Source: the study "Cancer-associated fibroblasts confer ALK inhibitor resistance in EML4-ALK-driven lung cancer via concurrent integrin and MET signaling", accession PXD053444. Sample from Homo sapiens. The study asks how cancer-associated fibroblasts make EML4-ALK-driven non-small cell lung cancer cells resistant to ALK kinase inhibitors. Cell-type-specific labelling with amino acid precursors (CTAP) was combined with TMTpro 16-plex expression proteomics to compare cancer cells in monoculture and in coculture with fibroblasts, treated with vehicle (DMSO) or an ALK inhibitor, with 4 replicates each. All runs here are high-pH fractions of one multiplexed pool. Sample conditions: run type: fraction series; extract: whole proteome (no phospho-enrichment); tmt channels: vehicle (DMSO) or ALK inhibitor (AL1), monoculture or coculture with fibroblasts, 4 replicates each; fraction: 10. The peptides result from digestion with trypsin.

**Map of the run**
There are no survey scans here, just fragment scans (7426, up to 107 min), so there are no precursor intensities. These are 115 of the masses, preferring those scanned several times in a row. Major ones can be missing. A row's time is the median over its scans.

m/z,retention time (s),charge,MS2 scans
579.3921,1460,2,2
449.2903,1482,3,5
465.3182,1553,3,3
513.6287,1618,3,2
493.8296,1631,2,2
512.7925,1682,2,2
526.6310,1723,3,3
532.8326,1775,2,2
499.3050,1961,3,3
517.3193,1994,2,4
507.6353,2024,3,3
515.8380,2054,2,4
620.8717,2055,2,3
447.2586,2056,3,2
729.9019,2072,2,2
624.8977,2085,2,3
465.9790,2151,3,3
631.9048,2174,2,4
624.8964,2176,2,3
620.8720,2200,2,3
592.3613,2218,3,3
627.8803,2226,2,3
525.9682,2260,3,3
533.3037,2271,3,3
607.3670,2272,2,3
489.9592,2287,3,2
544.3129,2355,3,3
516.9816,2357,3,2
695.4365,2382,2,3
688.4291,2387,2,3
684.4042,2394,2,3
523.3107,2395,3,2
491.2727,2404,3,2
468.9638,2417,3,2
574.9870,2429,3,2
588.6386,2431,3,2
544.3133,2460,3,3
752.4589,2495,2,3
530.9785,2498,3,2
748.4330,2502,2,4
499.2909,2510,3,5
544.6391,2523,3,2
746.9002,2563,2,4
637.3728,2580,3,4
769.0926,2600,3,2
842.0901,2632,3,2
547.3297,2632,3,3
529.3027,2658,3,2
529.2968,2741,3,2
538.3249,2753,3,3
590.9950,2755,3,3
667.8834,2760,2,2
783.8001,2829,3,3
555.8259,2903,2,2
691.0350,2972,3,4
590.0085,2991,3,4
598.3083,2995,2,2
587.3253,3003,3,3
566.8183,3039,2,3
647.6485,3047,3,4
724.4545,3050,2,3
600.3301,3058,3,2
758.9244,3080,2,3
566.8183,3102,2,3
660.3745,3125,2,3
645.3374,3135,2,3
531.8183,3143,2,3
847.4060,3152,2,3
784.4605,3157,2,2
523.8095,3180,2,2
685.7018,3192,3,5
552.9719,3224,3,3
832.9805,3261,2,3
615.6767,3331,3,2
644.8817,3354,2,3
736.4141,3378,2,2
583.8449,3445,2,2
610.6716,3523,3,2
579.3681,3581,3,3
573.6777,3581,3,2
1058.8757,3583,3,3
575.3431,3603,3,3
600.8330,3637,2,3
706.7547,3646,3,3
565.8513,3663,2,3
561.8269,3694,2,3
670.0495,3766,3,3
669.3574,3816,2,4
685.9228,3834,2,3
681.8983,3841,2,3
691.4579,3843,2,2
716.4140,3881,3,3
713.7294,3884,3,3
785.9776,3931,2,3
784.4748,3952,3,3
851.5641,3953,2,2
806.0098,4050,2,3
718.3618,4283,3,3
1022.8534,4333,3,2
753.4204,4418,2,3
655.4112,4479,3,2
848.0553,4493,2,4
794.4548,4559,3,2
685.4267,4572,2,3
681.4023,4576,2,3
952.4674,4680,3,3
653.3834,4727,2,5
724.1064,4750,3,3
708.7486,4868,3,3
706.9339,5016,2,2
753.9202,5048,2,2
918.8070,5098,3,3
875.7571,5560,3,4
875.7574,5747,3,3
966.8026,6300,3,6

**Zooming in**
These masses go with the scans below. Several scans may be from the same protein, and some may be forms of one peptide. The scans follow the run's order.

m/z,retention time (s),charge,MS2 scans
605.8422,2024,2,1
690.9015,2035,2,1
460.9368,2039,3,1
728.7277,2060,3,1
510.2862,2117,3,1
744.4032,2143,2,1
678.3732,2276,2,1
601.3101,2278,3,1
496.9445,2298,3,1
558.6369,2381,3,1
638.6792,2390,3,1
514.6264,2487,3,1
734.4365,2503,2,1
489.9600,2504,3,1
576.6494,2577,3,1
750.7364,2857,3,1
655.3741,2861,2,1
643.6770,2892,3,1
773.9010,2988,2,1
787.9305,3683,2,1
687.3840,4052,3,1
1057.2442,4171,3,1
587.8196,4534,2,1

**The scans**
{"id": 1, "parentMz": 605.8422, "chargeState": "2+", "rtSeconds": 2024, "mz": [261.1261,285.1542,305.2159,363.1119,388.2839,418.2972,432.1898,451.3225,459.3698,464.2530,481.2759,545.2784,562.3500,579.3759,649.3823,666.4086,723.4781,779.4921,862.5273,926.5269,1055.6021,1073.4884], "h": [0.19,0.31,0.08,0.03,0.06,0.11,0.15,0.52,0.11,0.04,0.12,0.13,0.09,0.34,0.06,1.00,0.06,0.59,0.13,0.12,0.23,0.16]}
Call: GNIM[Oxidation]LSQK[TMTpro]
Probability correct: 99%
Interpreted peaks: {"y3": 666.41, "y4": 779.49, "y1": 451.32, "y2": 579.38, "b3": 285.15, "internal IM[Oxidation]": 261.13, "b4": 432.19, "b5": 545.28, "y5-CH4SO": 862.53, "y5": 926.53, "b5-CH4SO": 481.28, "y2-NH3": 562.35, "tag ion": 305.22, "y3-NH3": 649.38}

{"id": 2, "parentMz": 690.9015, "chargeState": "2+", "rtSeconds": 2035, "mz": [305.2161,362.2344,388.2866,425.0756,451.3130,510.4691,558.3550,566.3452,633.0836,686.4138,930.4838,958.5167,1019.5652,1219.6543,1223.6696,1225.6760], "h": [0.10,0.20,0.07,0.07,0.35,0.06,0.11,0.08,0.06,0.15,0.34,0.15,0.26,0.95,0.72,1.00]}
Call: [TMTpro]-GPVQEDK[TMTpro]
Probability correct: 99%
Interpreted peaks: {"b6": 930.48, "y6": 1019.57, "b1": 362.23, "b4": 686.41, "b3": 558.36, "tag ion": 305.22, "y2": 566.35}

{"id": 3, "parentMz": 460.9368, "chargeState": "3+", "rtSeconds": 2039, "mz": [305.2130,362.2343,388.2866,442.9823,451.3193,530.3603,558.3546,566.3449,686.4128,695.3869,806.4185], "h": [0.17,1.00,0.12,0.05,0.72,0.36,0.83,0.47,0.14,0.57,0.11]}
Same neutral mass as scan 2, at another charge and at about the same time. Shared peaks include that scan's b1, b3, b4 and y2.
Call: [TMTpro]-GPVQEDK[TMTpro]
Probability correct: 98%
Interpreted peaks: {"b1": 362.23, "b3": 558.35, "y1": 451.32, "y3": 695.39, "y2": 566.34, "a3": 530.36, "tag ion": 305.21, "b4": 686.41, "y4-NH3": 806.42}

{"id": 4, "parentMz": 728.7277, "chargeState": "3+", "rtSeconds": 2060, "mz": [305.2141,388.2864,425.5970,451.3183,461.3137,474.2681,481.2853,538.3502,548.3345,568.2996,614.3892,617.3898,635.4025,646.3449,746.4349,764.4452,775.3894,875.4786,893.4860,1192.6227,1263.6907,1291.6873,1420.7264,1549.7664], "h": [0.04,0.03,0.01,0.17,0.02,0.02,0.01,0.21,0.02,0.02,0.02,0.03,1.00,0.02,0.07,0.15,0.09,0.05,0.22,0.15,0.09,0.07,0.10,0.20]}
Call: [TMTpro]-RGISSSNEGVEEPSK[TMTpro]
Probability correct: 99%
Interpreted peaks: {"y3": 635.40, "y5": 893.49, "y2": 538.35, "b12": 1549.77, "y1": 451.32, "y4": 764.45, "b9": 1192.62, "b11": 1420.73, "b12 2+": 775.39, "a10": 1263.69, "y4-H2O": 746.43, "b10": 1291.69, "b6-NH3": 875.48, "tag ion": 305.21, "y3-H2O": 617.39, "b10 2+": 646.34, "b3-NH3": 614.39, "b8 2+": 568.30, "b1": 461.31}

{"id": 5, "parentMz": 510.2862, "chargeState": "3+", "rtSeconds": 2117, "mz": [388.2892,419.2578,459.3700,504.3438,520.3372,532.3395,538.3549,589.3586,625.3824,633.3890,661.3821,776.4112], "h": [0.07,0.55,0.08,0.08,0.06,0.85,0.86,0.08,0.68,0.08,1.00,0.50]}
Call: [TMTpro]-NLEDQSSK[TMTpro]
Probability correct: 99%
Interpreted peaks: {"b3": 661.38, "y2": 538.35, "b2": 532.34, "y3": 625.38, "b1": 419.26, "b4": 776.41, "a2": 504.34, "a3": 633.39, "y2-H2O": 520.34}

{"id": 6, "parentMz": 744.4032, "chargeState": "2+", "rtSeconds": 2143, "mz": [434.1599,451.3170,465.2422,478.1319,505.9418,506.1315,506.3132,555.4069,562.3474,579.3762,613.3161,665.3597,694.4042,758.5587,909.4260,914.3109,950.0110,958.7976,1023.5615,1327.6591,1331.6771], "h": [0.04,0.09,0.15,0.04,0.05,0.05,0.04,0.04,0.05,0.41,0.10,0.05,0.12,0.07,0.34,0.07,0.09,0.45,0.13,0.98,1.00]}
Call: [TMTpro]-C[Carbamidomethyl]ISEDQK[TMTpro]
Probability correct: 98%
Interpreted peaks: {"y2": 579.38, "b5": 909.43, "b1": 465.24, "y6": 1023.56, "y3": 694.40, "y1": 451.32, "b3": 665.36, "y2-NH3": 562.35}

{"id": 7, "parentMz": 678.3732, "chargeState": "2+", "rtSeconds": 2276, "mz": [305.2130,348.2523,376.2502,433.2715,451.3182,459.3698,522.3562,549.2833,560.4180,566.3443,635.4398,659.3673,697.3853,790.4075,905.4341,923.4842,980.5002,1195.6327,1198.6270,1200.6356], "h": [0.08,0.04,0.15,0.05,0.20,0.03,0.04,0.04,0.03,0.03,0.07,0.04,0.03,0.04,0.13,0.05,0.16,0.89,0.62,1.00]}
Call: [TMTpro]-AGPEMDK[TMTpro]
Probability correct: 90%
Interpreted peaks: {"y1": 451.32, "y6": 980.50, "b1": 376.25, "b6": 905.43, "tag ion": 305.21, "b2": 433.27, "y5": 923.48, "b5": 790.41, "a1": 348.25, "b4": 659.37, "y3": 697.39, "y2": 566.34}

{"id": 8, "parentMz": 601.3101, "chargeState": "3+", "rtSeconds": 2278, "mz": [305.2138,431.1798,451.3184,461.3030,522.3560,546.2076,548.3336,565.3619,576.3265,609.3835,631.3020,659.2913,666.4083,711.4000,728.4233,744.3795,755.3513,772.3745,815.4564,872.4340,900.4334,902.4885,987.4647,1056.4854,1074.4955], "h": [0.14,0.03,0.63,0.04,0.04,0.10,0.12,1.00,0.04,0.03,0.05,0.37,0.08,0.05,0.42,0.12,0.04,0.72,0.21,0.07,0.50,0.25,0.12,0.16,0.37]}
Call: NC[Carbamidomethyl]RDLLQSSYNK[TMTpro]
Probability correct: 99%
Interpreted peaks: {"y2": 565.36, "b6": 772.37, "y1": 451.32, "b7": 900.43, "y3": 728.42, "b5": 659.29, "b9": 1074.50, "y5": 902.49, "y4": 815.46, "b9-H2O": 1056.49, "tag ion": 305.21, "y2-NH3": 548.33, "a6": 744.38, "b8": 987.46, "b4": 546.21, "a7": 872.43, "y3-NH3": 711.40, "b6-NH3": 755.35, "b3": 431.18}

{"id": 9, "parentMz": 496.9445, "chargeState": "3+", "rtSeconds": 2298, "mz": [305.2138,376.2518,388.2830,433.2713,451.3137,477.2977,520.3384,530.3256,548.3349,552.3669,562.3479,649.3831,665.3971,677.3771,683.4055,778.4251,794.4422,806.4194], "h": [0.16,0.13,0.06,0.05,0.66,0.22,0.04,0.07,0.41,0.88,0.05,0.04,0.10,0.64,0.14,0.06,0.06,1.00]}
Call: [TMTpro]-ATAEEMTK[TMTpro]
Probability correct: 99%
Interpreted peaks: {"b5": 806.42, "y2": 552.37, "y1": 451.31, "b4": 677.38, "b3": 548.33, "b2": 477.30, "tag ion": 305.21, "y3": 683.41, "b1": 376.25, "y3-H2O": 665.40, "b3-H2O": 530.33, "y4-H2O": 794.44, "a5": 778.43, "a4": 649.38, "a3": 520.34}

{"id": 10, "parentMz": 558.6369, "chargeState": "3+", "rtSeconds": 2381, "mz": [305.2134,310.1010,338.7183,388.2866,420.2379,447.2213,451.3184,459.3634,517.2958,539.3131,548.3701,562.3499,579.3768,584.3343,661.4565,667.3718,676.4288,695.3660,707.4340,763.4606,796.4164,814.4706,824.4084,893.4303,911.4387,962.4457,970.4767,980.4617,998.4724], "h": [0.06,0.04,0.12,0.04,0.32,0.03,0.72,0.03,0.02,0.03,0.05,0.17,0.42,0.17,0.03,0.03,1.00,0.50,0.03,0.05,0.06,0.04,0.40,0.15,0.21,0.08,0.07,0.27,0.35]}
Call: [TMTpro]-DFQESSPQK[TMTpro]
Probability correct: 99%
Interpreted peaks: {"y3": 676.43, "y1": 451.32, "b3": 695.37, "y2": 579.38, "b4": 824.41, "b6": 998.47, "b1": 420.24, "b6-H2O": 980.46, "b5": 911.44, "y2-NH3": 562.35, "b5-H2O": 893.43, "y3 2+": 338.72, "a6": 970.48, "tag ion": 305.21, "a4": 796.42, "y4": 763.46, "a2": 539.31, "a3": 667.37}

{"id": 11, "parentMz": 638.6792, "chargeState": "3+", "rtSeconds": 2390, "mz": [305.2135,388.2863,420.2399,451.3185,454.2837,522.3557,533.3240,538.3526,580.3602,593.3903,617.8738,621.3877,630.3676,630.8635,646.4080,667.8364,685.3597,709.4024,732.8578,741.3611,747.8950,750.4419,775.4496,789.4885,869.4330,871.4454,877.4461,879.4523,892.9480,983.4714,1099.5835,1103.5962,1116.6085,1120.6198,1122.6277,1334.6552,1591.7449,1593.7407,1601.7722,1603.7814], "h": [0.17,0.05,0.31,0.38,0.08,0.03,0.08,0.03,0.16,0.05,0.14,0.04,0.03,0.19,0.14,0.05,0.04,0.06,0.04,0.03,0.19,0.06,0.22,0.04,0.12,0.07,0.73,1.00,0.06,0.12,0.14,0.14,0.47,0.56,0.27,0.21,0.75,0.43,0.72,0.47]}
Call: [TMTpro]-DILERNC[Carbamidomethyl]EEK[TMTpro]
Probability correct: 99%
Interpreted peaks: {"y1": 451.32, "b1": 420.24, "b4": 775.45, "b8": 1334.66, "y9 2+": 747.90, "tag ion": 305.21, "y2": 580.36, "b3": 646.41, "y5": 983.47, "y4": 869.43, "b2": 533.32, "y3": 709.40, "b8 2+": 667.84}

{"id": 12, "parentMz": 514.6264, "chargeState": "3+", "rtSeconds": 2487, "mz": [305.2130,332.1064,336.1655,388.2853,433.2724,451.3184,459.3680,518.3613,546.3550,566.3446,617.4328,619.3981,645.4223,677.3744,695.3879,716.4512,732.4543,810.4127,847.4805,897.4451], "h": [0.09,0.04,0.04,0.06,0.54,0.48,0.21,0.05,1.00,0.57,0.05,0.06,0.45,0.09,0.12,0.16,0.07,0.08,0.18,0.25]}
Call: [TMTpro]-QLVSDEDK[TMTpro]
Probability correct: 99%
Interpreted peaks: {"b2": 546.36, "y2": 566.34, "b1": 433.27, "y1": 451.32, "b3": 645.42, "y5": 897.45, "b5": 847.48, "y3": 695.39, "y3-H2O": 677.37, "tag ion": 305.21, "y4": 810.41, "b4": 732.45, "a3": 617.43, "a2": 518.36, "internal SDE": 332.11}

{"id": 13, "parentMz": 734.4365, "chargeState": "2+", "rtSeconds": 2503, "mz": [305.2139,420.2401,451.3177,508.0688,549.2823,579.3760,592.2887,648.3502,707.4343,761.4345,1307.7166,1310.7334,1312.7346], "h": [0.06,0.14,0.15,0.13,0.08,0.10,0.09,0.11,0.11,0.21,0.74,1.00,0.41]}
Call: [TMTpro]-DEVLQQK[TMTpro]
Probability correct: 99%
Interpreted peaks: {"b4": 761.43, "y1": 451.32, "b1": 420.24, "b3": 648.35, "y3": 707.43, "y2": 579.38, "b2": 549.28, "tag ion": 305.21}

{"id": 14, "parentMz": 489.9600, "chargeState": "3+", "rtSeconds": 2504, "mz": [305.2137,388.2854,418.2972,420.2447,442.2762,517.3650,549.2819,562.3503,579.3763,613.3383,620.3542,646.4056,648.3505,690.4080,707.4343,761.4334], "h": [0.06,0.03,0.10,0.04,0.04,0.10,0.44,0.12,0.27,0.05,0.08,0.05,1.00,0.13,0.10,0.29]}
Same neutral mass as scan 13, at another charge and at about the same time. Recurring here: that scan's b2, b3, b4, y2 and y3.
Call: [TMTpro]-DEVLQQK[TMTpro]
Probability correct: 99%
Interpreted peaks: {"b3": 648.35, "b2": 549.28, "b4": 761.43, "y2": 579.38, "y3-NH3": 690.41, "y2-NH3": 562.35, "y3": 707.43, "a3": 620.35, "tag ion": 305.21}

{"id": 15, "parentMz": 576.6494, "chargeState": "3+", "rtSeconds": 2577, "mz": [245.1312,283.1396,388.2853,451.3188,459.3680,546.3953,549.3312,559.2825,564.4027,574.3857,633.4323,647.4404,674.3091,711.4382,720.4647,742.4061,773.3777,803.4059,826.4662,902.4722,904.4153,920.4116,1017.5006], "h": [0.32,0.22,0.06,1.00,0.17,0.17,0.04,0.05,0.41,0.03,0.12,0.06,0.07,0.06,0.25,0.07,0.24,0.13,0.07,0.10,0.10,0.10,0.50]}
Call: IMVSRSEVDM[Oxidation]LK[TMTpro]
Probability correct: 99%
Interpreted peaks: {"y1": 451.32, "b9": 1017.50, "y2": 564.40, "b2": 245.13, "y2-H2O": 546.40, "b7": 803.41, "b8": 902.47, "y10 2+": 742.41, "y4": 826.47, "y3": 711.44, "y3-CH4SO": 647.44}

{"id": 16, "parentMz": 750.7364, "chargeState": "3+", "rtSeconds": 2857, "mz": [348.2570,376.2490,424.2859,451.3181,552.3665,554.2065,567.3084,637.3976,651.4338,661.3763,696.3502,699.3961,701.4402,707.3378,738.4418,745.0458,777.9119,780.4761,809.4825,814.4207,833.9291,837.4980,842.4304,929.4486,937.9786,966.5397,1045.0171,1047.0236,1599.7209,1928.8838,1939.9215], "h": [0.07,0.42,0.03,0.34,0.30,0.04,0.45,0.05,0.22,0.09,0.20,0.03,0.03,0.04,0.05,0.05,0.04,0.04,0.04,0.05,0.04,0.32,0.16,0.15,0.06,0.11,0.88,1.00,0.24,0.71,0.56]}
Call: [TMTpro]-APPEDDNREIATWK[TMTpro]
Probability correct: 99%
Interpreted peaks: {"b1": 376.25, "y1": 451.32, "b6": 929.45, "y8 2+": 661.38, "a1": 348.26, "y13 2+": 937.98, "b5": 814.42, "y3": 738.44, "y2": 637.40, "y4": 809.48, "b4": 699.40}

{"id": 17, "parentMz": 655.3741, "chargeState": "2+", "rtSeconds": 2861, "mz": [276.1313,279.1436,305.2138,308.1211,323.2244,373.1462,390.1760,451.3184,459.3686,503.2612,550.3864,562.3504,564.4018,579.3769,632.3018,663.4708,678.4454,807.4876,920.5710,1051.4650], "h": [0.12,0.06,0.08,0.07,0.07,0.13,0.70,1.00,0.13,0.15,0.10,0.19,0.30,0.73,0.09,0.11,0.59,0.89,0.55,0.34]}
Call: NFQIEVQK[TMTpro]
Probability correct: 99%
Interpreted peaks: {"y1": 451.32, "y4": 807.49, "y2": 579.38, "b3": 390.18, "y3": 678.45, "y5": 920.57, "y2-NH3": 562.35, "b4": 503.26, "b3-NH3": 373.15, "internal FQ": 276.13, "b5": 632.30, "tag ion": 305.21}

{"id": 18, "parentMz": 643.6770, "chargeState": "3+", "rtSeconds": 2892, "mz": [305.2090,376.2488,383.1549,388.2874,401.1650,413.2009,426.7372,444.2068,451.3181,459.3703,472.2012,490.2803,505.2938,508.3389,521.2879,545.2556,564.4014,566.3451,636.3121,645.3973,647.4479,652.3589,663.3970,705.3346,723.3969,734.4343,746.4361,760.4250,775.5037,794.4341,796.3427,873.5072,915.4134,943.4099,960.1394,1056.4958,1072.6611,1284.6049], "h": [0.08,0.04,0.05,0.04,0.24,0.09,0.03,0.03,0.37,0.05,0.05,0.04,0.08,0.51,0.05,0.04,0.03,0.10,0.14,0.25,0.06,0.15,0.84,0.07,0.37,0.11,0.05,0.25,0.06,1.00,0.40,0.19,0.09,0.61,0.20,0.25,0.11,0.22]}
Call: [TMTpro]-SEDC[Carbamidomethyl]FILDHGK[TMTpro]
Probability correct: 90%
Interpreted peaks: {"b5": 943.41, "y2": 508.34, "b4": 796.34, "y1": 451.32, "b6": 1056.50, "y3": 645.40, "y4": 760.43, "b8": 1284.60, "y5": 873.51, "b3": 636.31, "a5": 915.41, "b2": 521.29}

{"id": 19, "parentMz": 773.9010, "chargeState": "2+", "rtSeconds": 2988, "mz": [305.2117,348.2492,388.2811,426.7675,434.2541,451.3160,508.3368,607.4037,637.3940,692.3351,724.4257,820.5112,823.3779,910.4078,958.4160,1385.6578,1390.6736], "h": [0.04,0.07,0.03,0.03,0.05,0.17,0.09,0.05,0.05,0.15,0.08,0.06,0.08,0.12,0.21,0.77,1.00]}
Call: [TMTpro]-EEEMSWK[TMTpro]
Probability correct: 90%
Interpreted peaks: {"y1": 451.32, "b3": 692.34, "b5": 910.41, "b4": 823.38, "y3": 724.43, "y2": 637.39, "b1": 434.25, "tag ion": 305.21}

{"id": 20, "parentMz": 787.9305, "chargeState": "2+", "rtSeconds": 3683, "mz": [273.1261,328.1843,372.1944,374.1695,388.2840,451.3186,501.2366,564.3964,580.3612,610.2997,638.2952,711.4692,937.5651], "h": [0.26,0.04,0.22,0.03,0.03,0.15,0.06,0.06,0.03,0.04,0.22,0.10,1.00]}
Call: [Acetyl]-MVVEHPEFLK[TMTpro]
Probability correct: 99%
Interpreted peaks: {"y5": 937.57, "b2": 273.13, "b3": 372.19, "b5": 638.30, "y1": 451.32, "y3": 711.47, "b4": 501.24, "a5": 610.30, "internal VVE": 328.18, "internal PEF": 374.17}

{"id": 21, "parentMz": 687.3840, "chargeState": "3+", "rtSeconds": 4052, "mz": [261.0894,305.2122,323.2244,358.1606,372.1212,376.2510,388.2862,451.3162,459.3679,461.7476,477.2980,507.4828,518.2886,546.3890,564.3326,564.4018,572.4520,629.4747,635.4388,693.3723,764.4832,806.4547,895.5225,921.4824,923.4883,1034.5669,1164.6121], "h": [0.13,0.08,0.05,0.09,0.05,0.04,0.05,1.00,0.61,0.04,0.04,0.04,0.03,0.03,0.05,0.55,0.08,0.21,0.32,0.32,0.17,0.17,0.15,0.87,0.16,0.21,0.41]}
Call: [TMTpro]-ATSELDLEMEALK[TMTpro] picked at isotope +2
Probability correct: 99%
Interpreted peaks: {"y1": 451.32, "b6": 921.48, "y2": 564.40, "b4": 693.37, "y3": 635.44, "b7": 1034.57, "b5": 806.45, "y4": 764.48, "y5": 895.52, "internal EM": 261.09, "internal ELD": 358.16, "tag ion": 305.21, "b3": 564.33, "b1": 376.25, "b2": 477.30, "y2-H2O": 546.39}

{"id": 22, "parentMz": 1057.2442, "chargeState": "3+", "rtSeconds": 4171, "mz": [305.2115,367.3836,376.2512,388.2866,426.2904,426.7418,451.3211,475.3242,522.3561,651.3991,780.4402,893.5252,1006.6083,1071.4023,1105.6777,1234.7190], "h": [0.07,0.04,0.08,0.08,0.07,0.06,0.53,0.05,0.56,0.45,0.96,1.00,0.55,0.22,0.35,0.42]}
Call: [TMTpro]-AVQSRLTGEEVNSC[Carbamidomethyl]VEVLLEEAK[TMTpro] picked at isotope +1
Probability correct: 85%
Close rivals: other - 15%
Interpreted peaks: {"y5": 893.53, "y4": 780.44, "y2": 522.36, "y6": 1006.61, "y1": 451.32, "y3": 651.40, "y8": 1234.72, "y7": 1105.68, "b1": 376.25, "tag ion": 305.21, "b2": 475.32}

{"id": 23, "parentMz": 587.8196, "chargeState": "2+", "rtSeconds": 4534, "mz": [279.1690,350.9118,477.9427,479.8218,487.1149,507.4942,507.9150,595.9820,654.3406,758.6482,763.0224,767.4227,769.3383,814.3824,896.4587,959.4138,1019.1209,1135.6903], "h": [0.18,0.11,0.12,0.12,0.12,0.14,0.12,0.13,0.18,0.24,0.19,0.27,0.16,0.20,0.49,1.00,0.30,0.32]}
Call: [TMTpro]-YEGIEFI
Probability correct: 90%
Interpreted peaks: {"b5": 896.46, "b4": 767.42, "b3": 654.34, "y2": 279.17}

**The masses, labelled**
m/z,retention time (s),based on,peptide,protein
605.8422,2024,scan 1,GNIM[Oxidation]LSQK[TMTpro],HSD17B4
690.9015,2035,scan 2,[TMTpro]-GPVQEDK[TMTpro],RFTN1
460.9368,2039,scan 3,[TMTpro]-GPVQEDK[TMTpro],RFTN1
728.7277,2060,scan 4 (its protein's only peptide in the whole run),[TMTpro]-RGISSSNEGVEEPSK[TMTpro],CDKN2AIP (rests on one peptide)
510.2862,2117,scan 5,[TMTpro]-NLEDQSSK[TMTpro],RFTN1
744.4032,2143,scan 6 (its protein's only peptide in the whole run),[TMTpro]-C[Carbamidomethyl]ISEDQK[TMTpro],LYAR (rests on one peptide)
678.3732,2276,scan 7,[TMTpro]-AGPEMDK[TMTpro],CNOT1
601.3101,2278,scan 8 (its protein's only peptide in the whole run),NC[Carbamidomethyl]RDLLQSSYNK[TMTpro],DAP3 (rests on one peptide)
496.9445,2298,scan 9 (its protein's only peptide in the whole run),[TMTpro]-ATAEEMTK[TMTpro],HDAC2 (rests on one peptide)
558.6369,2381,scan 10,[TMTpro]-DFQESSPQK[TMTpro],MAP1A
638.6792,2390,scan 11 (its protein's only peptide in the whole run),[TMTpro]-DILERNC[Carbamidomethyl]EEK[TMTpro],SORT1 (rests on one peptide)
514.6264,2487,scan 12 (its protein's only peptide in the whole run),[TMTpro]-QLVSDEDK[TMTpro],MRPL3 (rests on one peptide)
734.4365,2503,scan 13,[TMTpro]-DEVLQQK[TMTpro],MAP1A
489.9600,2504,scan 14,[TMTpro]-DEVLQQK[TMTpro],MAP1A
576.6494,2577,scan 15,IMVSRSEVDM[Oxidation]LK[TMTpro],ANXA2 (or a close relative)
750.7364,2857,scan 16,[TMTpro]-APPEDDNREIATWK[TMTpro],CNOT1
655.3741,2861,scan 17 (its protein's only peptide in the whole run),NFQIEVQK[TMTpro],JAK1 (rests on one peptide)
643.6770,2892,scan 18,[TMTpro]-SEDC[Carbamidomethyl]FILDHGK[TMTpro],GSN
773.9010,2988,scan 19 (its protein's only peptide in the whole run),[TMTpro]-EEEMSWK[TMTpro],BABAM1 (rests on one peptide)
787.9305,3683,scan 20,[Acetyl]-MVVEHPEFLK[TMTpro],GSN
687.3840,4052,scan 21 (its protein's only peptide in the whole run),[TMTpro]-ATSELDLEMEALK[TMTpro] picked at isotope +2,PDGFRA (rests on one peptide)
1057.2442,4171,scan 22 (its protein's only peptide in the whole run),[TMTpro]-AVQSRLTGEEVNSC[Carbamidomethyl]VEVLLEEAK[TMTpro] picked at isotope +1,CARS1 (rests on one peptide)
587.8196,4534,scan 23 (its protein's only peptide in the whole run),[TMTpro]-YEGIEFI,CANT1 (rests on one peptide)

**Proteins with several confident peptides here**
- Scans 2, 3 and 5: 2 peptides of Raftlin (RFTN1, Q14699). These scans cover residues 480-487 and 510-516 of its 578 residues.
- Scans 7 and 16: 2 peptides of CCR4-NOT transcription complex subunit 1 (CNOT1, A5YKK6). These scans cover residues 436-449 and 1515-1521 of its 2376 residues.
- Scans 10, 13 and 14: 2 peptides of Microtubule-associated protein 1A (MAP1A, P78559). These scans cover residues 1364-1370 and 1757-1765 of its 2803 residues.
- Scans 18 and 20: 2 peptides of Gelsolin (GSN, P06396). These scans cover residues 52-61 and 328-338 of its 782 residues.